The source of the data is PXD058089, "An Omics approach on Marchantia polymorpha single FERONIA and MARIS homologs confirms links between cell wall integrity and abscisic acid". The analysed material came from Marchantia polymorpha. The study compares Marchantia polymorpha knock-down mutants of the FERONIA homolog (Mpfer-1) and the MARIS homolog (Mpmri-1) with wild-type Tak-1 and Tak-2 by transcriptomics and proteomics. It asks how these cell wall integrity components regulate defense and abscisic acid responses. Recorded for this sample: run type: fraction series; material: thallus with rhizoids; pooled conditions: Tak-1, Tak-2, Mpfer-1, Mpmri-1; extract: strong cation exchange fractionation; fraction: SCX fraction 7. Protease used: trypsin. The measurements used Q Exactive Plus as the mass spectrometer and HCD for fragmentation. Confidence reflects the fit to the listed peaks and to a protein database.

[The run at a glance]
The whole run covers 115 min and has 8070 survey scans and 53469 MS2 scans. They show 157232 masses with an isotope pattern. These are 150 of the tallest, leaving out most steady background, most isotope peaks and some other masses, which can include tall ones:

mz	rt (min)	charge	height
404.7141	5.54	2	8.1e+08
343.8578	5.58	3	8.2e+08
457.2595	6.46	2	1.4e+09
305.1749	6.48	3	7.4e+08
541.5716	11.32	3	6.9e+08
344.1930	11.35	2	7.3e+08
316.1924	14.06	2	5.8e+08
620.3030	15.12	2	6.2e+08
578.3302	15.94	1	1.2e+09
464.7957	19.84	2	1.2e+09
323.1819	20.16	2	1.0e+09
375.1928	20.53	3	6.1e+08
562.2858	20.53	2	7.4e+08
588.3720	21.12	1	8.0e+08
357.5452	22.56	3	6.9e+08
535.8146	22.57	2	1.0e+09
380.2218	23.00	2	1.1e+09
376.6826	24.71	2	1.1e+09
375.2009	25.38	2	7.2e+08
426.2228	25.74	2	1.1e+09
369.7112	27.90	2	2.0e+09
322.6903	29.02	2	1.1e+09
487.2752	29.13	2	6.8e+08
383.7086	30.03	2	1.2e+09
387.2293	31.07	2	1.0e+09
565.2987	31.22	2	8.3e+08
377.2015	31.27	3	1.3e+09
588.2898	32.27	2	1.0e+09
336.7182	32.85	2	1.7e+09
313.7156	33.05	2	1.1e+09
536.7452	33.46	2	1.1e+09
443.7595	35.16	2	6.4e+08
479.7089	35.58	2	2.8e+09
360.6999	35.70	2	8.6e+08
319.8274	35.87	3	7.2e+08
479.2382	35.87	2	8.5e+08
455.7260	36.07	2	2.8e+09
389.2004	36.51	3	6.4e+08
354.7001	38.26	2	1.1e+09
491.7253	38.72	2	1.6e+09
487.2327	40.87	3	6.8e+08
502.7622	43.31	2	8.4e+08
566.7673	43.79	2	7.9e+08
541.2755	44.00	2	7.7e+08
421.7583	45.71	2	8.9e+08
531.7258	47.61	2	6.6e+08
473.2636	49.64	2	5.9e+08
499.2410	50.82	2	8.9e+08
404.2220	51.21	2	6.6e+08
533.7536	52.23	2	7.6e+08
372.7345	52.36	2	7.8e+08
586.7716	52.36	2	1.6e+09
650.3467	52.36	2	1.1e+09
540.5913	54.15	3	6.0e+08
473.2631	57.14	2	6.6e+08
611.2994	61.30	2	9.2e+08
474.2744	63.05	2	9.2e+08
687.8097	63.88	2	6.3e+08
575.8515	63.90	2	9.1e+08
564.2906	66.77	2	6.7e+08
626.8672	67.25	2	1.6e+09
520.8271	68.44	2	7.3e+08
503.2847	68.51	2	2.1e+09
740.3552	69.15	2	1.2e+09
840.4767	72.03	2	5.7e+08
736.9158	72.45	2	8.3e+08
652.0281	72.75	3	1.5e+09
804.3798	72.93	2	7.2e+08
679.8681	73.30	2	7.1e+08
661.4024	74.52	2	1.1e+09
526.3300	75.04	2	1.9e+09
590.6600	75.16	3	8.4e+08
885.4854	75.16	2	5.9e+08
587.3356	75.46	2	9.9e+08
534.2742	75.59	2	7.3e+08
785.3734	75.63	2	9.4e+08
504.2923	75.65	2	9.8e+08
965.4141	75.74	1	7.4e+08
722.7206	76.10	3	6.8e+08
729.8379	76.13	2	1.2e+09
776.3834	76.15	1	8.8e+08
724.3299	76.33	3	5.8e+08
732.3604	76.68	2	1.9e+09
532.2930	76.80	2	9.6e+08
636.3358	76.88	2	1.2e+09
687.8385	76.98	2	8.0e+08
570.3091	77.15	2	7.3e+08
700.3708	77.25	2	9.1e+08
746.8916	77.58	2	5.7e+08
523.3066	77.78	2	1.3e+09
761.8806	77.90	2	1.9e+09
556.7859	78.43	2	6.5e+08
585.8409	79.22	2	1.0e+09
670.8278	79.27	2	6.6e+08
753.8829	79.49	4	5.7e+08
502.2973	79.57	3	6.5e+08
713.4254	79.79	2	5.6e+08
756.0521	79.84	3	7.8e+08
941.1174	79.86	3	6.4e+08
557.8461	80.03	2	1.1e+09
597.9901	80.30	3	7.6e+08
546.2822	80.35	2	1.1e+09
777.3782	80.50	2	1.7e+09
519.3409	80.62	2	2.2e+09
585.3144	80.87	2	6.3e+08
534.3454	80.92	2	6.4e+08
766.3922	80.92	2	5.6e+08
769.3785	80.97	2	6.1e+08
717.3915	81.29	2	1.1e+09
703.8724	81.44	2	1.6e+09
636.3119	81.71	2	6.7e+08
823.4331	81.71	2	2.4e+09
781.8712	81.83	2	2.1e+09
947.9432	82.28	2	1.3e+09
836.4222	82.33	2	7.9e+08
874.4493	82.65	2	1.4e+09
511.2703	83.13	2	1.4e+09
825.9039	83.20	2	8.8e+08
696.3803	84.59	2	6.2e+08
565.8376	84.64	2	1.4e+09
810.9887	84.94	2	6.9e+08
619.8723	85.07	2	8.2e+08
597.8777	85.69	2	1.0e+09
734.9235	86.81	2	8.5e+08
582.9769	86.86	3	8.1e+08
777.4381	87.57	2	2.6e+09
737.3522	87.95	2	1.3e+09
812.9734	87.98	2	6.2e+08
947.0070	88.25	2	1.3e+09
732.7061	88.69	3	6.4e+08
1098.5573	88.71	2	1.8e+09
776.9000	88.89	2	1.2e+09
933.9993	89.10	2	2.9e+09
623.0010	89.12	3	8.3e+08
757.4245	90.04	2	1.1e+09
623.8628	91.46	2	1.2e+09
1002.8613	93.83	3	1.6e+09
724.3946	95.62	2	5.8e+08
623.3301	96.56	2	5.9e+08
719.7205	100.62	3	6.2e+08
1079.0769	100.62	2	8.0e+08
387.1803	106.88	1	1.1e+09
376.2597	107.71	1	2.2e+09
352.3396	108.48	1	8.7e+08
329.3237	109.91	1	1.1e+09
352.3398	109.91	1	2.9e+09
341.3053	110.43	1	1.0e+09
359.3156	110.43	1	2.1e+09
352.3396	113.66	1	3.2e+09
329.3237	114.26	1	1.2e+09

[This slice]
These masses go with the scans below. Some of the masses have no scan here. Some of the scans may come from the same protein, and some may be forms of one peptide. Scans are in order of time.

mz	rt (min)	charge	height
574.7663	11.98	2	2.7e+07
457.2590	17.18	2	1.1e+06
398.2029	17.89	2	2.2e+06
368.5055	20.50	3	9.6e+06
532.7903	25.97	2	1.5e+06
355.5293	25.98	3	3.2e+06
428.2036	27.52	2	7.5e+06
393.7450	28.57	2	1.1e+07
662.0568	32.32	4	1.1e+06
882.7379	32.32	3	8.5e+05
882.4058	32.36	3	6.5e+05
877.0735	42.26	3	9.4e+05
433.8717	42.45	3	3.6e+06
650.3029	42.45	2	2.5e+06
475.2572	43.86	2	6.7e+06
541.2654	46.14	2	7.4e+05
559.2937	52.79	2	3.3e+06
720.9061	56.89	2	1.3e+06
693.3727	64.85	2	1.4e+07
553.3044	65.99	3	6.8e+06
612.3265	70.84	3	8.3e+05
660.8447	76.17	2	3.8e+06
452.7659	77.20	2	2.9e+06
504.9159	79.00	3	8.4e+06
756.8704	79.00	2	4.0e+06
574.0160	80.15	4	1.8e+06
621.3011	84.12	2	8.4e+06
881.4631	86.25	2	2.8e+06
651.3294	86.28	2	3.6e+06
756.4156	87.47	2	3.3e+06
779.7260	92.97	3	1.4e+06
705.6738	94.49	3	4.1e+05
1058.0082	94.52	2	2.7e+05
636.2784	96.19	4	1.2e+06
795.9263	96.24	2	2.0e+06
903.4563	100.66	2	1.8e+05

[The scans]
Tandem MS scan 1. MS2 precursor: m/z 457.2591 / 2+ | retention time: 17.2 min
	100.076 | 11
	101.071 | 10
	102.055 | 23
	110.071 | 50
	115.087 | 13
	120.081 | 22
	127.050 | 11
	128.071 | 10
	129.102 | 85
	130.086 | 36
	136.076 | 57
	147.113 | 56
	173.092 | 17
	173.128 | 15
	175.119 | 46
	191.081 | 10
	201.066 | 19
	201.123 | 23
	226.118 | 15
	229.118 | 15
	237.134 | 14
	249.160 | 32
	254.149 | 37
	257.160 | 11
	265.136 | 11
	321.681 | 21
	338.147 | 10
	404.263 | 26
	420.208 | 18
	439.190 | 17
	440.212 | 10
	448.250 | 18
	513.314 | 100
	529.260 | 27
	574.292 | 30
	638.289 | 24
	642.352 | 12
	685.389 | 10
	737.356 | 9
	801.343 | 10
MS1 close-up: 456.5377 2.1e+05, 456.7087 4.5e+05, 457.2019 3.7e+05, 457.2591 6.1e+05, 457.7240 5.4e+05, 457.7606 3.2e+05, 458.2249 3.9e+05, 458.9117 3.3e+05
Candidates, best first: {"SIAEPQLR": "55%"}
From: Uncharacterized protein (MARPO_0023s0127, A0A2R6XCJ0), if the peptide is right
Marked peaks: 101.07 [Imm-Q] | 102.06 [Imm-E] | 173.13 [a2] | 175.12 [y1] | 201.12 [b2] | 254.15 [b3-H2O] | 257.16 [y4++] | 321.68 [y5++] | 448.25 [precursor-H2O++] | 513.31 [y4] | 642.35 [y5]

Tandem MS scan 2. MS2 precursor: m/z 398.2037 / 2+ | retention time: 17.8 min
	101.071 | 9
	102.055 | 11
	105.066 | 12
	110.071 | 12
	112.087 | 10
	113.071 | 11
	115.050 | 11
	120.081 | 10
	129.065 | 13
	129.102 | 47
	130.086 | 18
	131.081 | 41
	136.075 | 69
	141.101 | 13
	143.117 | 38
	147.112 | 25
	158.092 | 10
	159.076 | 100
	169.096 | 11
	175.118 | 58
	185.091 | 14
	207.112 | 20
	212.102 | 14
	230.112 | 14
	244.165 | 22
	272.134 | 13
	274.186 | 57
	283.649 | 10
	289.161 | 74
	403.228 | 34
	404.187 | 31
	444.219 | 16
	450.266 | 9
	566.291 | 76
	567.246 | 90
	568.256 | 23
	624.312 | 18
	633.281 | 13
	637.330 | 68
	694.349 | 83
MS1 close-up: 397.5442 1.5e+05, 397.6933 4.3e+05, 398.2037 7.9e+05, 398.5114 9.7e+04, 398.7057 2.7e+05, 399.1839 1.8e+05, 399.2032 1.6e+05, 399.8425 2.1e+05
Candidates, best first: {"TGAYEVR": "99%"}
From: SOUL heme-binding protein (AXG93_411s1090, A0A176VGZ4)
Marked peaks: 101.07 [internal-GA-CO] | 102.06 [Imm-E] | 112.09 [Imm-R-NH3] | 129.07 [internal-GA] | 131.08 [a2] | 136.08 [Imm-Y] | 158.09 [y1-NH3] | 159.08 [b2] | 175.12 [y1] | 212.10 [b3-H2O] | 230.11 [b3] | 274.19 [y2] | 283.65 [y4++] | 403.23 [y3] | 566.29 [y4] | 637.33 [y5] | 694.35 [y6]

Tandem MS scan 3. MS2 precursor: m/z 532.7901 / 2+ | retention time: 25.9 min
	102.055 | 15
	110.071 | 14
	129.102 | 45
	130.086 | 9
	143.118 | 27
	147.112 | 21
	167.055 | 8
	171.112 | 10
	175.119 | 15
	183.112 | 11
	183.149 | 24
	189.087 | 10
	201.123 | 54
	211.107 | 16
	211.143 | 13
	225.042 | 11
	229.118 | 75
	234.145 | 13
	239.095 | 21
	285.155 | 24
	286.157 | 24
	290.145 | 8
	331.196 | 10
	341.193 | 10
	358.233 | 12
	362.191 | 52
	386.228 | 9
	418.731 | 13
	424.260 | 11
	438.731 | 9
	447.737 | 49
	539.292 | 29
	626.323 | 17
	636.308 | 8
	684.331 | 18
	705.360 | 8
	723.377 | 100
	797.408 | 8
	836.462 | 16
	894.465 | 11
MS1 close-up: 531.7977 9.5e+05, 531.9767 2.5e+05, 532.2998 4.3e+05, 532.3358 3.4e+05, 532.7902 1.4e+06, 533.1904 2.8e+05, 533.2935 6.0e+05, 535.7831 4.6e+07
Candidates, best first: {"GIPIESHPSK": "99%"}
From: Ribonucleoside-diphosphate reductase (AXG93_1629s1110, A0A176WEY5)
Marked peaks: 102.06 [Imm-E] | 110.07 [Imm-H] | 129.10 [y1-H2O] | 130.09 [y1-NH3] | 143.12 [a2] | 147.11 [y1] | 171.11 [b2] | 234.15 [y2] | 331.20 [y3] | 438.73 [y8-H2O++] | 447.74 [y8++] | 684.33 [y6] | 797.41 [y7] | 894.47 [y8]

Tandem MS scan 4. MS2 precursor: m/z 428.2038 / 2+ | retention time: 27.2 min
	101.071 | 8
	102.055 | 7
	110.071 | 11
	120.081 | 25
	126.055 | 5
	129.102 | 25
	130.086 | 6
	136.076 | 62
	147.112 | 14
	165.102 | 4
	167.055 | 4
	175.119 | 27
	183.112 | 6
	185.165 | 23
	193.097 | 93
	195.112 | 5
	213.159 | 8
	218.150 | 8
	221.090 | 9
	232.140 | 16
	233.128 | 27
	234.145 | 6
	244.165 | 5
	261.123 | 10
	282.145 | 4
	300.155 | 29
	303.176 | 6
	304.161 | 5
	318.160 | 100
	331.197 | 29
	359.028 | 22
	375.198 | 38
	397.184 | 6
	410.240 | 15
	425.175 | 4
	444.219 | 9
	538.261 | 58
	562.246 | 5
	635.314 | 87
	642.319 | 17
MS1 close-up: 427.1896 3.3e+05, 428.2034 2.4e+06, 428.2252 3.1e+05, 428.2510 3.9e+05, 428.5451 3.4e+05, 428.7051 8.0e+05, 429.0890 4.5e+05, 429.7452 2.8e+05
Candidates, best first: {"GYPYAER": "98%"}
From: 1-deoxy-D-xylulose-5-phosphate synthase (AXG93_909s1130, A0A176VFQ7)
Marked peaks: 102.06 [Imm-E] | 136.08 [Imm-Y] | 175.12 [y1] | 193.10 [a2] | 221.09 [b2] | 261.12 [y4-NH3++] | 304.16 [y2] | 318.16 [y5++] | 375.20 [y3] | 538.26 [y4] | 635.31 [y5]

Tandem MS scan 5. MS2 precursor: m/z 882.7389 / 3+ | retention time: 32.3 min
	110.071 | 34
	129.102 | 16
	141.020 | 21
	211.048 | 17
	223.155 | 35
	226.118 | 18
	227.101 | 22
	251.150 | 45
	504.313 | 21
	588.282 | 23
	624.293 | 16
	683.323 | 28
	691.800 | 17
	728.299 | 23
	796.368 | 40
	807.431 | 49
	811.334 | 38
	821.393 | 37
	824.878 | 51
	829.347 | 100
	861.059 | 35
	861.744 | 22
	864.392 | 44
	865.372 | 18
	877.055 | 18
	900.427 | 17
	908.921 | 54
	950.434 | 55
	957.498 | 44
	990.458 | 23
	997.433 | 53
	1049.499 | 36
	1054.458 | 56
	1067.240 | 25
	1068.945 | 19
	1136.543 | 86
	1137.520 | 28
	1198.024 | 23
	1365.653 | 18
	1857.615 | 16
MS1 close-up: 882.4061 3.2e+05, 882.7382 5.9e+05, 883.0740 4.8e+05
Candidates, best first: {"HIEM[Oxidation]SNTPAGPETQSVESDDTQKK picked at isotope +1": "90%"}
From: MLO-like protein (MLO, A0AAF6B1Z0)
Marked peaks: 110.07 [Imm-H] | 129.10 [y1-H2O] | 223.16 [a2] | 226.12 [internal-PAG] | 227.10 [internal-PE] | 251.15 [b2] | 504.31 [y4] | 624.29 [y11-NH3++] | 683.32 [y12++] | 728.30 [b6] | 796.37 [y14++] | 811.33 [b7-H2O] | 821.39 [y7] | 824.88 [y15++] | 829.35 [b7] | 900.43 [y17-NH3++] | 908.92 [y17++] | 950.43 [y8] | 990.46 [b10-CH4SO] | 997.43 [b9] | 1049.50 [y9] | 1054.46 [b10] | 1136.54 [y10] | 1198.02 [y22++] | 1365.65 [y12]

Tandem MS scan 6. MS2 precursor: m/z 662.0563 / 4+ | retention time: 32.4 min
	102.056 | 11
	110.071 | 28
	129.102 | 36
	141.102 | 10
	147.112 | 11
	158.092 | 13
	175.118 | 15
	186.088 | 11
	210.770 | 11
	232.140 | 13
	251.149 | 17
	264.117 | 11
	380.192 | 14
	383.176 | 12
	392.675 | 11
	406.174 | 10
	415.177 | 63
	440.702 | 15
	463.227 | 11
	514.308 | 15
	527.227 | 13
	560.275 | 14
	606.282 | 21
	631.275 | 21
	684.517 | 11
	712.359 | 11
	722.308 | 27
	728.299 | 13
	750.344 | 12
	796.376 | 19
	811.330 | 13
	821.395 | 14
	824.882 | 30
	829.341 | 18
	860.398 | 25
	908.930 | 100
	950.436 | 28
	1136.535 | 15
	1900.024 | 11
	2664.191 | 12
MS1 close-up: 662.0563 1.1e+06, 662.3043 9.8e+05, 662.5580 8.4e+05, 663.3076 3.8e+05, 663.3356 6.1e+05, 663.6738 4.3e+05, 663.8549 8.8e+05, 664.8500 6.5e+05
Candidates, best first: {"HIEM[Oxidation]SNTPAGPETQSVESDDTQKK": "99%"}
From: MLO-like protein (MLO, A0AAF6B1Z0)
Marked peaks: 102.06 [Imm-E] | 110.07 [Imm-H] | 129.10 [y1-H2O] | 147.11 [y1] | 251.15 [b2] | 264.12 [b4++] | 380.19 [b3] | 406.17 [b7-H2O++] | 415.18 [b7++] | 463.23 [b4-CH4SO] | 527.23 [b4] | 606.28 [y17+++] | 728.30 [b6] | 796.38 [y14++] | 811.33 [b7-H2O] | 821.40 [y7] | 824.88 [y15++] | 829.34 [b7] | 860.40 [y16++] | 908.93 [y17++] | 950.44 [y8] | 1136.54 [y10]

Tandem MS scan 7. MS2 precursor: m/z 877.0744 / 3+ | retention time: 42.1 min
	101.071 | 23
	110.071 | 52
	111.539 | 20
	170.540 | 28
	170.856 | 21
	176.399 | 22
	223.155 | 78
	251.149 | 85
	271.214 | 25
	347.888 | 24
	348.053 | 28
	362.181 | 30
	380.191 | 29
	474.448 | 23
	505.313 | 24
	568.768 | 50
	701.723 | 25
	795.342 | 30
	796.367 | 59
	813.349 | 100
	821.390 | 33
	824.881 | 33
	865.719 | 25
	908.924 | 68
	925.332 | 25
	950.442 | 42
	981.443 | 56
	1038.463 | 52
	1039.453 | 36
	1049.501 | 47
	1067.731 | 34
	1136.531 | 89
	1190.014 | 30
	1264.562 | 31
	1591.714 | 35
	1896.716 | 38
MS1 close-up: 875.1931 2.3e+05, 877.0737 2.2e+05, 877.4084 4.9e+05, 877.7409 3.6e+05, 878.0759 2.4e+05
Against scan 6, this peptide measures about 15.99 Da lighter. The peaks in common include scan 6's b2, b3, y7, y8, y10, y14++, y15++ and y17++. Shifted by that mass: that scan's b7 to 813.35.
Candidates, best first: {"HIEMSNTPAGPETQSVESDDTQKK": "90%"}
From: MLO-like protein (MLO, A0AAF6B1Z0)
Marked peaks: 101.07 [Imm-Q] | 110.07 [Imm-H] | 223.16 [a2] | 251.15 [b2] | 362.18 [b3-H2O] | 380.19 [b3] | 568.77 [y10++] | 795.34 [b7-H2O] | 796.37 [y14++] | 813.35 [b7] | 821.39 [y7] | 824.88 [y15++] | 908.92 [y17++] | 950.44 [y8] | 981.44 [b9] | 1038.46 [b10] | 1049.50 [y9] | 1136.53 [y10] | 1190.01 [y22++] | 1264.56 [b12] | 1591.71 [y14]

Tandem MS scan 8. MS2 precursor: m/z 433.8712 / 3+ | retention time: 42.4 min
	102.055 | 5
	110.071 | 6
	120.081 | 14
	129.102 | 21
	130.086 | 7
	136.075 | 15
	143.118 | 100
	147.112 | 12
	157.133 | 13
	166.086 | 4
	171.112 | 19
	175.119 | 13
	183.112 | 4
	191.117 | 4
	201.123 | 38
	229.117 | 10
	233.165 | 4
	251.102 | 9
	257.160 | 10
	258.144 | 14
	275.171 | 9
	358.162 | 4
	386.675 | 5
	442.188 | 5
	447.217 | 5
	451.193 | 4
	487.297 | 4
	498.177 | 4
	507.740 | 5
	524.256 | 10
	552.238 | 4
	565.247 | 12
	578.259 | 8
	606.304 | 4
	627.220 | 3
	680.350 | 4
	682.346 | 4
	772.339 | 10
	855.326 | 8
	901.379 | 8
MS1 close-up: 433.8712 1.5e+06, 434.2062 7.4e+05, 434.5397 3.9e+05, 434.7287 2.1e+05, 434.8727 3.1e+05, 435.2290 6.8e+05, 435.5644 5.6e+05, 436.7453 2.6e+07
Candidates, best first: {"GIDLEGHMGDQK": "99%"}
From: Lipoxygenase (AXG93_4776s1460, A0A176VTP0)
Marked peaks: 102.06 [Imm-E] | 110.07 [Imm-H] | 129.10 [y1-H2O] | 130.09 [y1-NH3] | 143.12 [a2] | 147.11 [y1] | 171.11 [b2] | 201.12 [internal-ID-CO] | 229.12 [internal-ID] | 257.16 [y2-H2O] | 258.14 [a3] | 275.17 [y2] | 358.16 [y6++] | 386.68 [y7++] | 442.19 [y8-H2O++] | 447.22 [y4] | 451.19 [y8++] | 507.74 [y9++] | 565.25 [y10++] | 578.26 [y5] | 772.34 [y7] | 901.38 [y8]

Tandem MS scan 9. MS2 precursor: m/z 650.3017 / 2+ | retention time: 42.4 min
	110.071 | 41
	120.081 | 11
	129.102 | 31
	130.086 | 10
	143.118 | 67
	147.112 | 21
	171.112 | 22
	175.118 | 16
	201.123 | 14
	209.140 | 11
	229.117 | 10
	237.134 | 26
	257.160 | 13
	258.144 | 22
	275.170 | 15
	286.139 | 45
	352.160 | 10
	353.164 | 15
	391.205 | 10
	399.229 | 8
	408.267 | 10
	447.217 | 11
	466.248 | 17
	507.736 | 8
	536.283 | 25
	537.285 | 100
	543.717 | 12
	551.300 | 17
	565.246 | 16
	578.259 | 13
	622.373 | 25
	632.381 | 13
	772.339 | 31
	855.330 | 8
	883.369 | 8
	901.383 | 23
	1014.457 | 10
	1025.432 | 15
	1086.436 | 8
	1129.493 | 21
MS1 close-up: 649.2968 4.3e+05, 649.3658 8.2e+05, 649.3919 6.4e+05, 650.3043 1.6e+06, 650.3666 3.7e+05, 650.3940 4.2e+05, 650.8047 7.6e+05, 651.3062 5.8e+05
The same neutral mass as scan 8, at another charge and at about the same time. Recurring here: scan 8's y1, y2, y4, y5, y7, y8, y9++ and y10++.
Candidates, best first: {"GIDLEGHMGDQK": "99%"}
From: Lipoxygenase (AXG93_4776s1460, A0A176VTP0)
Marked peaks: 110.07 [Imm-H] | 129.10 [y1-H2O] | 130.09 [y1-NH3] | 143.12 [a2] | 147.11 [y1] | 171.11 [b2] | 201.12 [internal-ID-CO] | 229.12 [internal-ID] | 257.16 [y2-H2O] | 258.14 [a3] | 275.17 [y2] | 286.14 [b3] | 447.22 [y4] | 507.74 [y9++] | 565.25 [y10++] | 578.26 [y5] | 772.34 [y7] | 883.37 [y8-H2O] | 901.38 [y8] | 1014.46 [y9] | 1025.43 [b10] | 1129.49 [y10]

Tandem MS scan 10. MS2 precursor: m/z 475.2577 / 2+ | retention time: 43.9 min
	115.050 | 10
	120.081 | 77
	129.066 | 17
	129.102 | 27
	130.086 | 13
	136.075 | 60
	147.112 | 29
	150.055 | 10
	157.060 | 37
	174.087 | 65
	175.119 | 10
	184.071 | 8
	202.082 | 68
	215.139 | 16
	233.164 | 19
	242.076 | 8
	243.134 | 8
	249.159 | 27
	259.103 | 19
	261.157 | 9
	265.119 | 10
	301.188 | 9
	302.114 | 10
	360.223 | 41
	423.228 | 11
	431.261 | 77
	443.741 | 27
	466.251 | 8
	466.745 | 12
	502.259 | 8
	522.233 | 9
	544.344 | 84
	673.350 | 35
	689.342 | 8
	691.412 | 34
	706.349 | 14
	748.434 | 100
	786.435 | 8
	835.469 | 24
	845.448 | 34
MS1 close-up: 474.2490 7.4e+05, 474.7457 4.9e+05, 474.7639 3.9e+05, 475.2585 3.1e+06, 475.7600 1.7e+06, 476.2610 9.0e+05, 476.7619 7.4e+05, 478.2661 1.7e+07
Candidates, best first: {"NSGFLAGGVK": "99%"}
From: Lipoxygenase (AXG93_4776s1460, A0A176VTP0)
Marked peaks: 115.05 [internal-GG] | 120.08 [Imm-F] | 129.07 [internal-AG] | 129.10 [y1-H2O] | 130.09 [y1-NH3] | 147.11 [y1] | 174.09 [a2] | 184.07 [b2-H2O] | 202.08 [b2] | 242.08 [b3-NH3] | 259.10 [b3] | 360.22 [y4] | 431.26 [y5] | 466.25 [precursor-H2O++] | 466.75 [precursor-NH3++] | 544.34 [y6] | 691.41 [y7] | 748.43 [y8] | 835.47 [y9]

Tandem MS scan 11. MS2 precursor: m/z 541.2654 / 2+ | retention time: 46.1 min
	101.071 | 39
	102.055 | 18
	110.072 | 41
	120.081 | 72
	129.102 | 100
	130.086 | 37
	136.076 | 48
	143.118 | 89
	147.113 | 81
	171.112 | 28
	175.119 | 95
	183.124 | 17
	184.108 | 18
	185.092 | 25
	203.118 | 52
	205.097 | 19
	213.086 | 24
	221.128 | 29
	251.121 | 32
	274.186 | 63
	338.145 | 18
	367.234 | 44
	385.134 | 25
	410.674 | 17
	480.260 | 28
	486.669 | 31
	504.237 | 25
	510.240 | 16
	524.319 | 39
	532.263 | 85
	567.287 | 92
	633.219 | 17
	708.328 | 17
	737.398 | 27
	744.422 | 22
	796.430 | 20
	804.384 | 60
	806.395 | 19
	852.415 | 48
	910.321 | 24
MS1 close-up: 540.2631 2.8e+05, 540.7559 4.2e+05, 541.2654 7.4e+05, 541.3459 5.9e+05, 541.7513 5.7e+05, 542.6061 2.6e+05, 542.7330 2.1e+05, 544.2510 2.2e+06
Candidates, best first: {"QTDGLSGFTR": "99%"}
From: 1-deoxy-D-xylulose-5-phosphate synthase (AXG93_909s1130, A0A176VFQ7)
Marked peaks: 101.07 [a1] | 120.08 [Imm-F] | 175.12 [y1] | 213.09 [b2-NH3] | 385.13 [b4-NH3] | 480.26 [y4] | 532.26 [precursor-H2O++] | 567.29 [y5] | 737.40 [y7] | 852.42 [y8]

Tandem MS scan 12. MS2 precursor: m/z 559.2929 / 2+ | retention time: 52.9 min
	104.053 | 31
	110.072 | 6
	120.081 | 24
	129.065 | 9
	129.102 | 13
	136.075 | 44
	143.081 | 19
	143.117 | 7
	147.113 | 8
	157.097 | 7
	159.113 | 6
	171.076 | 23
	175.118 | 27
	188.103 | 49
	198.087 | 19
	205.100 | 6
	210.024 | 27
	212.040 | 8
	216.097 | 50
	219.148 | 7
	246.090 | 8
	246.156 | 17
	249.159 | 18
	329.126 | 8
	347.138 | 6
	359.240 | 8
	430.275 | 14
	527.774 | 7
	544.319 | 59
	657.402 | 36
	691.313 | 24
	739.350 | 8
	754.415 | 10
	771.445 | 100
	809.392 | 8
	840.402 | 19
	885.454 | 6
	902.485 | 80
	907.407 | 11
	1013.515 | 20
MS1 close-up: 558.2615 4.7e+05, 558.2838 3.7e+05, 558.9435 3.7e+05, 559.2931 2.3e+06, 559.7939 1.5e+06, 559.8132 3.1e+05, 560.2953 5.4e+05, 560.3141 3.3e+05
Candidates, best first: {"NTMNINAIAR": "99%"}
From: Lipoxygenase (AXG93_4776s1460, A0A176VTP0)
Marked peaks: 104.05 [Imm-M] | 175.12 [y1] | 188.10 [a2] | 198.09 [b2-H2O] | 216.10 [b2] | 246.09 [internal-MN] | 246.16 [y2] | 329.13 [b3-H2O] | 347.14 [b3] | 359.24 [y3] | 430.28 [y4] | 544.32 [y5] | 657.40 [y6] | 754.42 [y7-NH3] | 771.45 [y7] | 885.45 [y8-NH3] | 902.49 [y8]

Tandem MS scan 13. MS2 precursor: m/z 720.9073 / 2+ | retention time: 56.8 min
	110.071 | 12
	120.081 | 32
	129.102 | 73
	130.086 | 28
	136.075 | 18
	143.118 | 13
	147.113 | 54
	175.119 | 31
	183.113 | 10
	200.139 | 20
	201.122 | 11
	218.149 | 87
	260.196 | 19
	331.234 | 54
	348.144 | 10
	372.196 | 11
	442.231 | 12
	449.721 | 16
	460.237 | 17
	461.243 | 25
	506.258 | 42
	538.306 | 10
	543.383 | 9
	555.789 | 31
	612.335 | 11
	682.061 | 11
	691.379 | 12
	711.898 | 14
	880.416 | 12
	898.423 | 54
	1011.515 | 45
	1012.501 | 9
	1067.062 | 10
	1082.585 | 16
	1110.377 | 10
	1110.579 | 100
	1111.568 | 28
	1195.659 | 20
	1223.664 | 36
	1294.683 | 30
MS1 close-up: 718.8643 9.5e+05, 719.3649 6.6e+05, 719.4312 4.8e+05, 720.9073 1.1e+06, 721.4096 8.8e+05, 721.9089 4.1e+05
Candidates, best first: {"RPLGEETDLVIAK": "90%"}
From: Uncharacterized protein (AXG93_4193s1010, A0A176W510)
Marked peaks: 129.10 [y1-H2O] | 130.09 [y1-NH3] | 147.11 [y1] | 200.14 [y2-H2O] | 201.12 [y2-NH3] | 218.15 [y2] | 331.23 [y3] | 449.72 [b8++] | 506.26 [b9++] | 543.38 [y5] | 555.79 [b10++] | 612.34 [b11++] | 711.90 [precursor-H2O++] | 880.42 [b8-H2O] | 898.42 [b8] | 1011.52 [b9] | 1082.59 [a10] | 1110.58 [b10] | 1223.66 [b11]

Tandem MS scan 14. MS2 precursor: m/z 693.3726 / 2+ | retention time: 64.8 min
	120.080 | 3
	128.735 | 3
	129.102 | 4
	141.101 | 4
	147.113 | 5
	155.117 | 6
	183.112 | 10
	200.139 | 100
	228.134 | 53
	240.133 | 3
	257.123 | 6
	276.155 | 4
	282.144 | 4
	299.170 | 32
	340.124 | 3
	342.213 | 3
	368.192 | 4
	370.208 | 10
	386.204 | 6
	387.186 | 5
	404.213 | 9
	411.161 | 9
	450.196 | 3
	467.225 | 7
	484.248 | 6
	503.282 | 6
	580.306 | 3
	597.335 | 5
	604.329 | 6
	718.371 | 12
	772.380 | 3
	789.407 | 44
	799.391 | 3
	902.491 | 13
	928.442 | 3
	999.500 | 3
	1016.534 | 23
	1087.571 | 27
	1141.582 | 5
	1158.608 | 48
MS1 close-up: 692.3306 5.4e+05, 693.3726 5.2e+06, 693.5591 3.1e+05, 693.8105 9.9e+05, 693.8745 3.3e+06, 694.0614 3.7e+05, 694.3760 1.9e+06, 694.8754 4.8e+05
Candidates, best first: {"NIAANIANTVQEK": "99%"}
From: Uncharacterized protein (AXG93_4698s1100, A0A176VHW0)
Marked peaks: 129.10 [y1-H2O] | 147.11 [y1] | 200.14 [a2] | 228.13 [b2] | 257.12 [internal-AAN] | 276.16 [y2] | 282.14 [b3-NH3] | 299.17 [b3] | 342.21 [a4] | 370.21 [b4] | 386.20 [y3-H2O] | 387.19 [y3-NH3] | 404.21 [y3] | 467.23 [b5-NH3] | 484.25 [b5] | 503.28 [y4] | 580.31 [b6-NH3] | 597.34 [b6] | 604.33 [y5] | 718.37 [y6] | 772.38 [y7-NH3] | 789.41 [y7] | 902.49 [y8] | 999.50 [y9-NH3] | 1016.53 [y9] | 1087.57 [y10] | 1141.58 [y11-NH3] | 1158.61 [y11]

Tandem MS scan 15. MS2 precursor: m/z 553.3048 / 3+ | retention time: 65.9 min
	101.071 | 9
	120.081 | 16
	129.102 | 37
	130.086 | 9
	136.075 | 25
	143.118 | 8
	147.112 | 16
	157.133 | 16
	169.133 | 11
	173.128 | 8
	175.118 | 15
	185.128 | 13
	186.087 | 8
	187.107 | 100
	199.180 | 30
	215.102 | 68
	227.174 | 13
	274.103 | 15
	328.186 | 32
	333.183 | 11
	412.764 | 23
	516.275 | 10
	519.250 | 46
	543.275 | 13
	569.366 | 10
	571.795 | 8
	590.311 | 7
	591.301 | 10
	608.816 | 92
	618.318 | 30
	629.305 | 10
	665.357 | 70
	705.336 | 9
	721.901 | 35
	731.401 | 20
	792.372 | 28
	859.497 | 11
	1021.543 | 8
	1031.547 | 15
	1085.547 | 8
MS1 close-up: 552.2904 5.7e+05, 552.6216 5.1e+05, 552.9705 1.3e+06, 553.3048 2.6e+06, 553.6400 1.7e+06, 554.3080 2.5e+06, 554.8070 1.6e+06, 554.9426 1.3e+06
Candidates, best first: {"LKDVIPSLSDEQVSK": "90%"}
From: EF-hand domain-containing protein (AXG93_702s1310, A0A176W928)
Marked peaks: 101.07 [Imm-Q] | 129.10 [y1-H2O] | 130.09 [y1-NH3] | 147.11 [y1] | 569.37 [b5] | 590.31 [y5] | 705.34 [y6] | 792.37 [y7]
Further peaks fit a co-eluting peptide: DVIIGQGDKLVGEASR/3 at m/z 552.97, with 175.12 [y1] | 215.10 [b2] | 328.19 [b3] | 519.25 [y5] | 618.32 [y6] | 731.40 [y7] | 859.50 [y8] | 1031.55 [y10]

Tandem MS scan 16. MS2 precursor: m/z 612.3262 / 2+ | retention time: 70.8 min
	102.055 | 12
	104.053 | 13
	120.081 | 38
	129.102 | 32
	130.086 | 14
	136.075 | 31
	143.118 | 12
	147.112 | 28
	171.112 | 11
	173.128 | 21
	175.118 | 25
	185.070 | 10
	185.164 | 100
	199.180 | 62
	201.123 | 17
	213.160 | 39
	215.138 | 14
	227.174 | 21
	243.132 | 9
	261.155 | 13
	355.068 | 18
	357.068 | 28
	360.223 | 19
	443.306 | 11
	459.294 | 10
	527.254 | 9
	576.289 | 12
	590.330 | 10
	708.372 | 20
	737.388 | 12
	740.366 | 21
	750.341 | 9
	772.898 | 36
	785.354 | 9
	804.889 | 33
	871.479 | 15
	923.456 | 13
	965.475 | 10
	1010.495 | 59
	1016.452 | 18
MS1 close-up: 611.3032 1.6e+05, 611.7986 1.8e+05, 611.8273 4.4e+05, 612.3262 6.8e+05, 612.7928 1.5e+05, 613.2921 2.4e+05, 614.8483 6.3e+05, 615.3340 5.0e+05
Candidates, best first: {"VLSGEFMVVNK picked at isotope +1": "90%"}
From: Ribonucleoside-diphosphate reductase (AXG93_1629s1110, A0A176WEY5)
Marked peaks: 102.06 [Imm-E] | 104.05 [Imm-M] | 120.08 [Imm-F] | 129.10 [y1-H2O] | 130.09 [y1-NH3] | 147.11 [y1] | 173.13 [internal-LS-CO] | 185.16 [a2] | 201.12 [internal-LS] | 213.16 [b2] | 261.16 [y2] | 360.22 [y3] | 459.29 [y4] | 590.33 [y5] | 923.46 [y8] | 1010.50 [y9]

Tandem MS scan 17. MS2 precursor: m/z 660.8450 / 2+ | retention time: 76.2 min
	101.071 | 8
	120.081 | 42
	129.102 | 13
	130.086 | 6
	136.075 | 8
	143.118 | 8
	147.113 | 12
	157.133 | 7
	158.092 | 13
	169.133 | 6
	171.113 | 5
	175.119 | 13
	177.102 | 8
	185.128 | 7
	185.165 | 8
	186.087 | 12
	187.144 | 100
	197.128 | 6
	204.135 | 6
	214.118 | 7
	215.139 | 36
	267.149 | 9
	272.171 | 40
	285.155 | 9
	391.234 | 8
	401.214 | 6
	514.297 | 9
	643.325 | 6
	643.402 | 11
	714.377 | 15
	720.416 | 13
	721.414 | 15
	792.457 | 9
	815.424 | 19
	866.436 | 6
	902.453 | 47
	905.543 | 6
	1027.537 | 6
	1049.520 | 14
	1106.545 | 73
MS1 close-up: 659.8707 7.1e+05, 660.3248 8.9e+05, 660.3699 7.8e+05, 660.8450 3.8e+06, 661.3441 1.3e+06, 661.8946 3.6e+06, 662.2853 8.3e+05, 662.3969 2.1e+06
Candidates, best first: {"TLGFSTAELEPR": "99%"}
From: 16S rRNA (cytosine(967)-C(5))-methyltransferase (Mp_4g02490, A0AAF6B5I7)
Marked peaks: 120.08 [Imm-F] | 143.12 [internal-LG-CO] | 158.09 [y1-NH3] | 171.11 [internal-LG] | 175.12 [y1] | 187.14 [a2] | 197.13 [b2-H2O] | 215.14 [b2] | 272.17 [y2] | 401.21 [y3] | 514.30 [y4] | 714.38 [y6] | 815.42 [y7] | 902.45 [y8] | 1049.52 [b10] | 1106.55 [y10]

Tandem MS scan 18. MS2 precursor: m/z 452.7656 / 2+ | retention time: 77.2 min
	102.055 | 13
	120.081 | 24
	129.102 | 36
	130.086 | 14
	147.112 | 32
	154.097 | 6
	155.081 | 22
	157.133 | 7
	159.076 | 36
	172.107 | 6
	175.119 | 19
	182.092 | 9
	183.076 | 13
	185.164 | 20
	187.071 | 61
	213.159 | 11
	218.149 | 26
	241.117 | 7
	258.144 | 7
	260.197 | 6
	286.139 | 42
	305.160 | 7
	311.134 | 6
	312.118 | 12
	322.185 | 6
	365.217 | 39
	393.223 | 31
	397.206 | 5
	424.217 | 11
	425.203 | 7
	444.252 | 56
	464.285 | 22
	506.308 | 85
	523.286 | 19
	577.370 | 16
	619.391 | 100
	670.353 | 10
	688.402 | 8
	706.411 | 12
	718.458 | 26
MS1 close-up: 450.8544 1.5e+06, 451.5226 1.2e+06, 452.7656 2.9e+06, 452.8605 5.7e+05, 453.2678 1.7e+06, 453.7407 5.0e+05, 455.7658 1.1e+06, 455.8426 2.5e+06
Candidates, best first: {"DAVILAFR": "99%"}
From: Cleavage and polyadenylation specificity factor subunit 1 (AXG93_4542s1480, A0A176W0N2)
Marked peaks: 120.08 [Imm-F] | 159.08 [a2] | 175.12 [y1] | 185.16 [internal-VI-CO] | 187.07 [b2] | 213.16 [internal-VI] | 258.14 [a3] | 286.14 [b3] | 305.16 [y2-NH3] | 322.19 [y2] | 393.22 [y3] | 444.25 [precursor-NH3++] | 506.31 [y4] | 619.39 [y5] | 718.46 [y6]

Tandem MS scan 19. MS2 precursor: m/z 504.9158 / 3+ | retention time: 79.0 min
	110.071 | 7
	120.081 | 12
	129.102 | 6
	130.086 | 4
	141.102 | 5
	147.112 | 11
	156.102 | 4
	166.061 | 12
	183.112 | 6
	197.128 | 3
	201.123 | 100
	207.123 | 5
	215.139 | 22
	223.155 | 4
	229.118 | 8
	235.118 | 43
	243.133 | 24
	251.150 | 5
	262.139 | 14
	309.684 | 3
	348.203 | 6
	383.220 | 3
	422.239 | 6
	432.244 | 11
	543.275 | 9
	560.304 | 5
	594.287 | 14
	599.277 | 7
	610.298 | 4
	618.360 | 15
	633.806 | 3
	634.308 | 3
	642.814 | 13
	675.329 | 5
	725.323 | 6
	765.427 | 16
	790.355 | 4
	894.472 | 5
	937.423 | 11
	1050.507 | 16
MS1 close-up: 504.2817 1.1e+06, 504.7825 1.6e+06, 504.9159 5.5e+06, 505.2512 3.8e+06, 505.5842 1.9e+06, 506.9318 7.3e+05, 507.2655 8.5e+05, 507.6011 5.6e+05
Candidates, best first: {"DLPHLFDDQGIDK": "99%"}
From: SOUL heme-binding protein (AXG93_411s1090, A0A176VGZ4)
Marked peaks: 110.07 [Imm-H] | 120.08 [Imm-F] | 129.10 [y1-H2O] | 130.09 [y1-NH3] | 147.11 [y1] | 201.12 [a2] | 207.12 [internal-PH-CO] | 223.16 [internal-HL-CO] | 229.12 [b2] | 235.12 [internal-PH] | 251.15 [internal-HL] | 262.14 [y2] | 348.20 [internal-LPH] | 432.24 [y4] | 543.28 [y5-NH3] | 560.30 [y5] | 594.29 [y10++] | 610.30 [internal-PHLFD] | 633.81 [y11-H2O++] | 634.31 [y11-H2O++ 13C] | 642.81 [y11++] | 675.33 [y6] | 725.32 [internal-PHLFDD] | 790.36 [y7] | 937.42 [y8] | 1050.51 [y9]
Further peaks fit a co-eluting peptide: IEFPVFQK/2 at m/z 504.28, with 243.13 [b2] | 422.24 [y3] | 618.36 [y5] | 765.43 [y6] | 894.47 [y7]

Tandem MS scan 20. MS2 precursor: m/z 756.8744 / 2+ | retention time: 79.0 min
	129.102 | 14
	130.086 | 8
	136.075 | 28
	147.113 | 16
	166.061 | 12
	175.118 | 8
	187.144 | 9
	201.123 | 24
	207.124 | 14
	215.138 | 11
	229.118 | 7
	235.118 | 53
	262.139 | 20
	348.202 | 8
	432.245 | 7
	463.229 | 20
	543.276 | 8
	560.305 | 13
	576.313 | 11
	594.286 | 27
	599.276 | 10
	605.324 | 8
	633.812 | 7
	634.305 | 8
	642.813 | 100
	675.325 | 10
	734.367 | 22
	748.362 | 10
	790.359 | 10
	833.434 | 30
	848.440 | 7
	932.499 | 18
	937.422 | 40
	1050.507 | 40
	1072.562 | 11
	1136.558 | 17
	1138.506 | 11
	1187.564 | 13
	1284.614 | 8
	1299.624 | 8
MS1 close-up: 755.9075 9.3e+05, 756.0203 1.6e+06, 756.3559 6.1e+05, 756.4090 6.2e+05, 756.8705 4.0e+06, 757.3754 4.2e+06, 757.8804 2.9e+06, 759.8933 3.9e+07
Same neutral mass as scan 19, at another charge and at about the same time. The peaks in common include that scan's y4, y5, y6, y7, y8, y9, y10++ and y11++.
Candidates, best first: {"DLPHLFDDQGIDK": "90%"}
From: SOUL heme-binding protein (AXG93_411s1090, A0A176VGZ4)
Marked peaks: 129.10 [y1-H2O] | 130.09 [y1-NH3] | 147.11 [y1] | 201.12 [a2] | 207.12 [internal-PH-CO] | 229.12 [b2] | 235.12 [internal-PH] | 262.14 [y2] | 348.20 [internal-LPH] | 432.25 [y4] | 463.23 [b4] | 543.28 [y5-NH3] | 560.31 [y5] | 576.31 [b5] | 594.29 [y10++] | 633.81 [y11-H2O++] | 634.31 [y11-NH3++] | 642.81 [y11++] | 675.33 [y6] | 748.36 [precursor-NH3++] | 790.36 [y7] | 937.42 [y8] | 1050.51 [y9] | 1138.51 [b10] | 1187.56 [y10] | 1284.61 [y11]

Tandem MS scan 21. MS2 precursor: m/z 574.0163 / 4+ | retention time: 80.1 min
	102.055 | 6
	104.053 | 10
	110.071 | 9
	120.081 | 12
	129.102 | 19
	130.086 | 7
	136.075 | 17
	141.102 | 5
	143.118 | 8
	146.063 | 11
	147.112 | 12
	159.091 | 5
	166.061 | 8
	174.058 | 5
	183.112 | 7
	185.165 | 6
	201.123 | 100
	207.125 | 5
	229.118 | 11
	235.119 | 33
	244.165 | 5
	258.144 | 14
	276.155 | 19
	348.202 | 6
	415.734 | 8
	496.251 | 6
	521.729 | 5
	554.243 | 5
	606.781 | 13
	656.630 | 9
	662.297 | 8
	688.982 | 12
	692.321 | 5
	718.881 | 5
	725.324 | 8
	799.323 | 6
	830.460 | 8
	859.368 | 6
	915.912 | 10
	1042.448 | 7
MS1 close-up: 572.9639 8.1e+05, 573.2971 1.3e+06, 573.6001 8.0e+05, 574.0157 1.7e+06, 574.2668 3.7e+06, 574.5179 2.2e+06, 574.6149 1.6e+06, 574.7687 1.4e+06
Against scan 20, this peptide measures about 780.30 Da heavier. Recurring here: that scan's b2 and y1. Moved by the same mass: that scan's y2 to 1042.45 (y8 here).
Candidates, best first: {"DLPHLFDDQGIDKNMYDEK": "99%"}
From: SOUL heme-binding protein (AXG93_411s1090, A0A176VGZ4)
Marked peaks: 102.06 [Imm-E] | 104.05 [Imm-M] | 110.07 [Imm-H] | 120.08 [Imm-F] | 129.10 [y1-H2O] | 130.09 [y1-NH3] | 136.08 [Imm-Y] | 147.11 [y1] | 201.12 [a2] | 207.13 [internal-PH-CO] | 229.12 [b2] | 235.12 [internal-PH] | 258.14 [y2-H2O] | 276.16 [y2] | 348.20 [internal-LPH] | 521.73 [y8++] | 554.24 [y4] | 606.78 [y10++] | 656.63 [y16+++] | 662.30 [y11-NH3++] | 688.98 [y17+++] | 725.32 [internal-PHLFDD] | 799.32 [y6] | 859.37 [y14++] | 915.91 [y15++] | 1042.45 [y8]

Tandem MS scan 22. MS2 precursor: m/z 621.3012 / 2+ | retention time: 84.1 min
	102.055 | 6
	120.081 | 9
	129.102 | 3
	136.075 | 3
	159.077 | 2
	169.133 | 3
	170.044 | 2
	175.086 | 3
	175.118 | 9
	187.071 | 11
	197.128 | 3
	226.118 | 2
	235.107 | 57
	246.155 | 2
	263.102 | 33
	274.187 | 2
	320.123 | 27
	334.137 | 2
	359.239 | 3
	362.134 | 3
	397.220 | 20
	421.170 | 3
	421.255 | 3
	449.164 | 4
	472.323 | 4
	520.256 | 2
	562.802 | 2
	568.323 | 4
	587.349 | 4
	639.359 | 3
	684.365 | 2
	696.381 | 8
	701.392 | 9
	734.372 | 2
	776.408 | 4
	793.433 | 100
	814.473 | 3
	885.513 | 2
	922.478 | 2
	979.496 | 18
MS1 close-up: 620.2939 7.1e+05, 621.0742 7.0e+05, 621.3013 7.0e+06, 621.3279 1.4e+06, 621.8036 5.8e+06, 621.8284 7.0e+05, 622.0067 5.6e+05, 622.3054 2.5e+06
Candidates, best first: {"DFGEPGAFFVR": "99%"}
From: Lipoxygenase (AXG93_4776s1460, A0A176VTP0)
Marked peaks: 102.06 [Imm-E] | 120.08 [Imm-F] | 159.08 [internal-GE-CO] | 175.12 [y1] | 187.07 [internal-GE] | 226.12 [internal-PGA] | 235.11 [a2] | 263.10 [b2] | 274.19 [y2] | 320.12 [b3] | 334.14 [internal-FGE] | 397.22 [y7++] | 421.17 [a4] | 421.26 [y3] | 449.16 [b4] | 520.26 [internal-PGAFF] | 568.32 [y4] | 639.36 [y5] | 696.38 [y6] | 776.41 [y7-NH3] | 793.43 [y7] | 922.48 [y8] | 979.50 [y9]

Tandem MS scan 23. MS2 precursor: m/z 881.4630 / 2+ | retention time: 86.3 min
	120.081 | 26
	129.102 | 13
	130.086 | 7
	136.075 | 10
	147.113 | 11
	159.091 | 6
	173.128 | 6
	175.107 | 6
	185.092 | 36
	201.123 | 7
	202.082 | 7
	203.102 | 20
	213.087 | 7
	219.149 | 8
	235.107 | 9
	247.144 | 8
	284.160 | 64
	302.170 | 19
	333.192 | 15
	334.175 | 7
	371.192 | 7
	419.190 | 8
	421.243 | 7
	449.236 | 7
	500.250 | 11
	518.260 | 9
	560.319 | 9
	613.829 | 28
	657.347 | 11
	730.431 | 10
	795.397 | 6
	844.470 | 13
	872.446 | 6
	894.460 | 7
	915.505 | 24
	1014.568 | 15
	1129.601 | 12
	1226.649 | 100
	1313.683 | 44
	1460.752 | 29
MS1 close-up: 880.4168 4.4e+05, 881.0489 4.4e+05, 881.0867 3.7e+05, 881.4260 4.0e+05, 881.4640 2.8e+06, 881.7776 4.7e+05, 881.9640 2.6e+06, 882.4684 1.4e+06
Candidates, best first: {"TTVFSPDVANGLQVWK": "99%"}
From: MLO-like protein (MLO, A0AAF6B1Z0)
Marked peaks: 120.08 [Imm-F] | 129.10 [y1-H2O] | 130.09 [y1-NH3] | 147.11 [y1] | 159.09 [Imm-W] | 173.13 [internal-TV-CO] | 175.11 [a2] | 185.09 [b2-H2O] | 201.12 [internal-TV] | 203.10 [b2] | 213.09 [internal-PD] | 219.15 [internal-VF-CO] | 235.11 [internal-FS] | 247.14 [internal-VF] | 284.16 [b3-H2O] | 302.17 [b3] | 333.19 [y2] | 334.18 [internal-VFS] | 421.24 [a4] | 449.24 [b4] | 518.26 [b5-H2O] | 560.32 [y4] | 613.83 [y11++] | 657.35 [y12++] | 730.43 [y6] | 844.47 [y7] | 872.45 [precursor-H2O++] | 915.51 [y8] | 1014.57 [y9] | 1129.60 [y10] | 1226.65 [y11] | 1313.68 [y12] | 1460.75 [y13]

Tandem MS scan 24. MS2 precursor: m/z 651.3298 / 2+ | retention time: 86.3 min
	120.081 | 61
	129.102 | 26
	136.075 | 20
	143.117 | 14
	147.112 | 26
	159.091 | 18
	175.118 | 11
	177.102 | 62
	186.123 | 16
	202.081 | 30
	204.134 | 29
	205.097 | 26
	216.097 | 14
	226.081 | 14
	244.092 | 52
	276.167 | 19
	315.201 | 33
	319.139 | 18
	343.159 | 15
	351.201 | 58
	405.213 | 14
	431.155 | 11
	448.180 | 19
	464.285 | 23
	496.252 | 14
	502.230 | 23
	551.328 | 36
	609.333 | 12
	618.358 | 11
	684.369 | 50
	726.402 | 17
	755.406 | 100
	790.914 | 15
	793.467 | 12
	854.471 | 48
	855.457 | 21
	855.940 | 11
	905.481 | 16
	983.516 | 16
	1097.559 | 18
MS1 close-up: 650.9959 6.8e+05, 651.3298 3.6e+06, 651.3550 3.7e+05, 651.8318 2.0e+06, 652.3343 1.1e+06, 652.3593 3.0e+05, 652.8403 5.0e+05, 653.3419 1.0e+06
Candidates, best first: {"GFNEVAGYLFGK": "99%"}
From: SOUL heme-binding protein (AXG93_411s1090, A0A176VGZ4)
Marked peaks: 120.08 [Imm-F] | 129.10 [y1-H2O] | 136.08 [Imm-Y] | 147.11 [y1] | 177.10 [a2] | 186.12 [y2-H2O] | 204.13 [y2] | 205.10 [b2] | 216.10 [internal-NE-CO] | 226.08 [internal-NE-H2O] | 244.09 [internal-NE] | 319.14 [b3] | 343.16 [internal-NEV] | 351.20 [y3] | 405.21 [internal-AGYL] | 431.16 [b4-NH3] | 448.18 [b4] | 464.29 [y4] | 684.37 [y6] | 755.41 [y7] | 854.47 [y8] | 983.52 [y9] | 1097.56 [y10]

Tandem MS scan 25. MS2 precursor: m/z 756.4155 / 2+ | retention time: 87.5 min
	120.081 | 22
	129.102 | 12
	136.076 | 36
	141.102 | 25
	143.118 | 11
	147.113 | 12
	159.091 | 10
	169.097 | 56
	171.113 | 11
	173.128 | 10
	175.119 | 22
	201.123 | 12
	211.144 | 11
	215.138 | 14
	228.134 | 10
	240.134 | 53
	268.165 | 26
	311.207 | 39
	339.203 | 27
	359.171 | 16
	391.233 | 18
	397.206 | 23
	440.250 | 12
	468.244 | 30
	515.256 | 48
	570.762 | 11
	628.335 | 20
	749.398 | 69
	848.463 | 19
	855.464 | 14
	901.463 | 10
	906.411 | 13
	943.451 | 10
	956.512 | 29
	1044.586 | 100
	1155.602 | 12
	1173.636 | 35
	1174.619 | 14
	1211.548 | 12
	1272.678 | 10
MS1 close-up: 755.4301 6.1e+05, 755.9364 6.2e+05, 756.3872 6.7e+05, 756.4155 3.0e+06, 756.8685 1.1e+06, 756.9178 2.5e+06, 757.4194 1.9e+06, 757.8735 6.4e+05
Candidates, best first: {"APAVEPVVPFNPFK": "99%"}
From: EF-hand domain-containing protein (AXG93_702s1310, A0A176W928)
Marked peaks: 120.08 [Imm-F] | 129.10 [y1-H2O] | 141.10 [a2] | 143.12 [internal-AV-CO] | 147.11 [y1] | 169.10 [b2] | 171.11 [internal-AV] | 240.13 [b3] | 268.17 [internal-PAV] | 311.21 [a4] | 339.20 [b4] | 359.17 [internal-PFN] | 391.23 [y3] | 397.21 [internal-PAVE] | 440.25 [a5] | 468.24 [b5] | 628.34 [y11-NH3++] | 749.40 [y6] | 848.46 [y7] | 1044.59 [y9] | 1173.64 [y10]

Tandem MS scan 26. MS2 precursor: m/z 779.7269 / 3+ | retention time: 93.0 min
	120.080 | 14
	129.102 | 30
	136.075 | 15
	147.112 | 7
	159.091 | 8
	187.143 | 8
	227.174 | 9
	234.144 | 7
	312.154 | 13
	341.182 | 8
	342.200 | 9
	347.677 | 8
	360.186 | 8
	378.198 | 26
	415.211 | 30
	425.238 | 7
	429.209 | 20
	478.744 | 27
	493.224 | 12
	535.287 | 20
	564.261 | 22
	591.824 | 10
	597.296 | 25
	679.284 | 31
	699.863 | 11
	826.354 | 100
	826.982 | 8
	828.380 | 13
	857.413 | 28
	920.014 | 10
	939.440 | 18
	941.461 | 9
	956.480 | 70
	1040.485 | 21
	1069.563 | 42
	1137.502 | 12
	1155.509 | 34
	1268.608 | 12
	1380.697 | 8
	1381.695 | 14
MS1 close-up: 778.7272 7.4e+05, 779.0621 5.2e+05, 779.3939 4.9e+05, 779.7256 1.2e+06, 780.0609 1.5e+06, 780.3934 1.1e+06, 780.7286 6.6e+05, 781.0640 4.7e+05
Candidates, best first: {"KPQENPYVLLDTIFDADGSSK": "99%"}
From: Lipoxygenase (AXG93_4776s1460, A0A176VTP0)
Marked peaks: 120.08 [Imm-F] | 129.10 [y1-H2O] | 136.08 [Imm-Y] | 147.11 [y1] | 227.17 [internal-LL] | 234.14 [y2] | 342.20 [internal-LLD] | 347.68 [b6++] | 360.19 [y4-H2O] | 378.20 [y4] | 429.21 [b7++] | 478.74 [b8++] | 493.22 [y5] | 535.29 [b9++] | 564.26 [y6] | 591.82 [b10++] | 597.30 [b5] | 679.28 [y7] | 699.86 [b12++] | 826.35 [y8] | 857.41 [b7] | 939.44 [y9] | 956.48 [b8] | 1040.49 [y10] | 1069.56 [b9] | 1137.50 [y11-H2O] | 1155.51 [y11] | 1268.61 [y12] | 1380.70 [b12-H2O]

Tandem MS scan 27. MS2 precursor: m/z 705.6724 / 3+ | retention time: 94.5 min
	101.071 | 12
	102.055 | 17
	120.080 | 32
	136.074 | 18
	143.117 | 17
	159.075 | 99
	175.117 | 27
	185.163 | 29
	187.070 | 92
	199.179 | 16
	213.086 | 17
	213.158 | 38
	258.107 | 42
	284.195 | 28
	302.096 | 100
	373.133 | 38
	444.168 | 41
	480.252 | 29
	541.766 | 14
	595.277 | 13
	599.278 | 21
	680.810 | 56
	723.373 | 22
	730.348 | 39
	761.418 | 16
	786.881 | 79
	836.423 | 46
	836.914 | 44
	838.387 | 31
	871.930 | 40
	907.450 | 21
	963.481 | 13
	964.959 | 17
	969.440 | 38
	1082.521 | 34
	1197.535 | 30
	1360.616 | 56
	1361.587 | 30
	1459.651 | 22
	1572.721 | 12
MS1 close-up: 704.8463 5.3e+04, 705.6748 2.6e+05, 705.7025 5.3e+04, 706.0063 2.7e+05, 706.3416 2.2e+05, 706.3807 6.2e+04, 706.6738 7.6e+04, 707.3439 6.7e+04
Candidates, best first: {"DADAAVLVYDLMDKDSFAR": "99%"}
From: Ras-related protein Rab-21 (AXG93_3253s1210, A0A176WRA3)
Marked peaks: 120.08 [Imm-F] | 136.07 [Imm-Y] | 159.08 [a2] | 175.12 [y1] | 185.16 [internal-VL-CO] | 187.07 [b2] | 213.16 [internal-VL] | 258.11 [internal-ADA] | 284.20 [internal-AVL] | 302.10 [b3] | 373.13 [b4] | 444.17 [b5] | 480.25 [y4] | 541.77 [y9++] | 595.28 [y5] | 599.28 [y10++] | 680.81 [y11++] | 723.37 [y6] | 730.35 [y12++] | 786.88 [y13++] | 836.42 [y14++] | 838.39 [y7] | 871.93 [y15++] | 907.45 [y16++] | 964.96 [y17++] | 969.44 [y8] | 1082.52 [y9] | 1197.54 [y10] | 1360.62 [y11] | 1459.65 [y12]

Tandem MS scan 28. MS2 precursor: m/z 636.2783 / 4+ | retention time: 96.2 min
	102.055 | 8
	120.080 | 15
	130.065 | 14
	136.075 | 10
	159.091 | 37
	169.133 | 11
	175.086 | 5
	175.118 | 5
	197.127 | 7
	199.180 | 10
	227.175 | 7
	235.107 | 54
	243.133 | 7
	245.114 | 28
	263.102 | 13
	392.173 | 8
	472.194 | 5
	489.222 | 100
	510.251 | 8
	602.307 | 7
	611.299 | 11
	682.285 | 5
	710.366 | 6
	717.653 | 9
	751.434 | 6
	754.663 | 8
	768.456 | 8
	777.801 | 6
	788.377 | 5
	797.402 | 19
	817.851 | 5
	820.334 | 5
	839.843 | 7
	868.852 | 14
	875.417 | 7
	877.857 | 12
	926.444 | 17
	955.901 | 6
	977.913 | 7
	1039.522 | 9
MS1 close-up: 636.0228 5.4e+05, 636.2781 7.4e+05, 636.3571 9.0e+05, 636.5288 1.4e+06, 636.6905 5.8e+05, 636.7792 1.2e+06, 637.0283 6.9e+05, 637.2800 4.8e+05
Candidates, best first: not identified

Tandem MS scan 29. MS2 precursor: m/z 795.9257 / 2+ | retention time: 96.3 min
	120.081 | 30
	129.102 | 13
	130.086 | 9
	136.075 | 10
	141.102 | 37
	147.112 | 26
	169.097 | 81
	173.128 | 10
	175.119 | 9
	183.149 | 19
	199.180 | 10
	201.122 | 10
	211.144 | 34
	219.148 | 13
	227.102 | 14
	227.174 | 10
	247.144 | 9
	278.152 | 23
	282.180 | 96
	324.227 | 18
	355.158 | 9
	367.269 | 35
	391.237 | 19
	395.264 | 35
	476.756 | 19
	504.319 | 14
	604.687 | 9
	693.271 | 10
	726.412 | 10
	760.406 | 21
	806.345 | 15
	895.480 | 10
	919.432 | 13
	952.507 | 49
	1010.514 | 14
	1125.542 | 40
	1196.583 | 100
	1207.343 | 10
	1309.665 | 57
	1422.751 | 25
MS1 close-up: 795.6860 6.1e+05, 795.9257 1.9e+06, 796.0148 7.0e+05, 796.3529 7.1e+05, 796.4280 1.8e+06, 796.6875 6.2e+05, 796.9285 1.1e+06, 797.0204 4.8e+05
Candidates, best first: {"APLIADDVYEIIMK": "99%"}
From: Ribonucleoside-diphosphate reductase (AXG93_1629s1110, A0A176WEY5)
Marked peaks: 129.10 [y1-H2O] | 130.09 [y1-NH3] | 136.08 [Imm-Y] | 141.10 [a2] | 147.11 [y1] | 169.10 [b2] | 183.15 [internal-PL-CO] | 199.18 [internal-LI-CO] | 211.14 [internal-PL] | 227.17 [internal-LI] | 278.15 [y2] | 282.18 [b3] | 324.23 [internal-PLI] | 367.27 [a4] | 391.24 [y3] | 395.26 [b4] | 504.32 [y4] | 760.41 [y13++] | 1010.51 [y8] | 1125.54 [y9] | 1196.58 [y10] | 1309.67 [y11] | 1422.75 [y12]

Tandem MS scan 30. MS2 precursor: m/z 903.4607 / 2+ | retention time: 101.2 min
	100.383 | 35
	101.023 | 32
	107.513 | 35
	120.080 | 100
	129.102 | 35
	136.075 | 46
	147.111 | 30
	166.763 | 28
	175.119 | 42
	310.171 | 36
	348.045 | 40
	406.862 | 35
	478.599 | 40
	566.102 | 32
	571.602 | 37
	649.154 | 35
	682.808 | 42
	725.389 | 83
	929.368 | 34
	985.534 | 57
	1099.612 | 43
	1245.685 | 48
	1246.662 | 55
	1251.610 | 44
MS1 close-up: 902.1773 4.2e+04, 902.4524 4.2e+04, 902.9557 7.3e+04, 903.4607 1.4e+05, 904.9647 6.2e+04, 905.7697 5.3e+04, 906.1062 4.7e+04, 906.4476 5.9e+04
Candidates, best first: no reliable match

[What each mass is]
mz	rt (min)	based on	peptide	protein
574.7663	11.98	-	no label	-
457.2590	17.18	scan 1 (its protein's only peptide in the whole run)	SIAEPQLR (uncertain)	Uncharacterized protein (A0A2R6XCJ0), if the peptide is right (rests on one peptide)
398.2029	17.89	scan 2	TGAYEVR	SOUL heme-binding protein (A0A176VGZ4)
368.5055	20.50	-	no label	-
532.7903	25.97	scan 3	GIPIESHPSK	Ribonucleoside-diphosphate reductase (A0A176WEY5)
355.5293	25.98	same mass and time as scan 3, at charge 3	GIPIESHPSK	Ribonucleoside-diphosphate reductase (A0A176WEY5)
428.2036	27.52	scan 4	GYPYAER	1-deoxy-D-xylulose-5-phosphate synthase (A0A176VFQ7)
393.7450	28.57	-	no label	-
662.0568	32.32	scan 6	HIEM[Oxidation]SNTPAGPETQSVESDDTQKK	MLO
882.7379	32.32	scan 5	HIEM[Oxidation]SNTPAGPETQSVESDDTQKK picked at isotope +1	MLO
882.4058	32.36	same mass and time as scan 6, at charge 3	HIEM[Oxidation]SNTPAGPETQSVESDDTQKK	MLO
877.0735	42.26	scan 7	HIEMSNTPAGPETQSVESDDTQKK	MLO
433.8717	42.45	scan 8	GIDLEGHMGDQK	Lipoxygenase (A0A176VTP0)
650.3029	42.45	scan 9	GIDLEGHMGDQK	Lipoxygenase (A0A176VTP0)
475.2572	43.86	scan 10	NSGFLAGGVK	Lipoxygenase (A0A176VTP0)
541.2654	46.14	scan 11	QTDGLSGFTR	1-deoxy-D-xylulose-5-phosphate synthase (A0A176VFQ7)
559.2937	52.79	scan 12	NTMNINAIAR	Lipoxygenase (A0A176VTP0)
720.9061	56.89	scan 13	RPLGEETDLVIAK	Uncharacterized protein (A0A176W510)
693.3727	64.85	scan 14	NIAANIANTVQEK	Uncharacterized protein (A0A176VHW0)
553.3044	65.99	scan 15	LKDVIPSLSDEQVSK	EF-hand domain-containing protein (A0A176W928)
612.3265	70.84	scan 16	VLSGEFMVVNK picked at isotope +1	Ribonucleoside-diphosphate reductase (A0A176WEY5)
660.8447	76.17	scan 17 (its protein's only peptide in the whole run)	TLGFSTAELEPR	16S rRNA (cytosine(967)-C(5))-methyltransferase (A0AAF6B5I7) (rests on one peptide)
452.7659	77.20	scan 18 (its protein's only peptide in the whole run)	DAVILAFR	Cleavage and polyadenylation specificity factor subunit 1 (A0A176W0N2) (rests on one peptide)
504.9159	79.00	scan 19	DLPHLFDDQGIDK	SOUL heme-binding protein (A0A176VGZ4)
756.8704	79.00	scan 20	DLPHLFDDQGIDK	SOUL heme-binding protein (A0A176VGZ4)
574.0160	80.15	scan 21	DLPHLFDDQGIDKNMYDEK	SOUL heme-binding protein (A0A176VGZ4)
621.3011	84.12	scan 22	DFGEPGAFFVR	Lipoxygenase (A0A176VTP0)
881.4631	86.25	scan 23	TTVFSPDVANGLQVWK	MLO
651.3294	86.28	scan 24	GFNEVAGYLFGK	SOUL heme-binding protein (A0A176VGZ4)
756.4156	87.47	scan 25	APAVEPVVPFNPFK	EF-hand domain-containing protein (A0A176W928)
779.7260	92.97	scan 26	KPQENPYVLLDTIFDADGSSK	Lipoxygenase (A0A176VTP0)
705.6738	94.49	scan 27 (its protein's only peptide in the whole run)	DADAAVLVYDLMDKDSFAR	Ras-related protein Rab-21 (A0A176WRA3) (rests on one peptide)
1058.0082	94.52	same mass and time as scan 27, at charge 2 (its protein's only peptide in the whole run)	DADAAVLVYDLMDKDSFAR	Ras-related protein Rab-21 (A0A176WRA3) (rests on one peptide)
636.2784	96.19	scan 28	no label	-
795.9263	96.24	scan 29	APLIADDVYEIIMK	Ribonucleoside-diphosphate reductase (A0A176WEY5)
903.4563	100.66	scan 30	no label	-

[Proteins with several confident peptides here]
- Scans 2, 19, 20, 21 and 24: 4 peptides of SOUL heme-binding protein (AXG93_411s1090, A0A176VGZ4). These scans cover residues 102-120, 247-253 and 273-284 of its 406 residues.
- Scans 3, 16 and 29: 3 peptides of Ribonucleoside-diphosphate reductase (AXG93_1629s1110, A0A176WEY5). These scans cover residues 116-129, 462-471 and 652-662 of its 1455 residues.
- Scans 4 and 11: 2 peptides of 1-deoxy-D-xylulose-5-phosphate synthase (AXG93_909s1130, A0A176VFQ7). These scans cover residues 188-197 and 389-395 of its 804 residues.
- Scans 5, 6, 7 and 23: 2 peptides of MLO-like protein (MLO, A0AAF6B1Z0). These scans cover residues 461-476 and 525-548 of its 572 residues.
- Scans 8, 9, 10, 12, 22 and 26: 5 peptides of Lipoxygenase (AXG93_4776s1460, A0A176VTP0). These scans cover residues 204-214, 363-372, 406-417, 426-446 and 661-670 of its 968 residues.
- Scans 15 and 25: 2 peptides of EF-hand domain-containing protein (AXG93_702s1310, A0A176W928). These scans cover residues 159-172 and 581-595 of its 659 residues.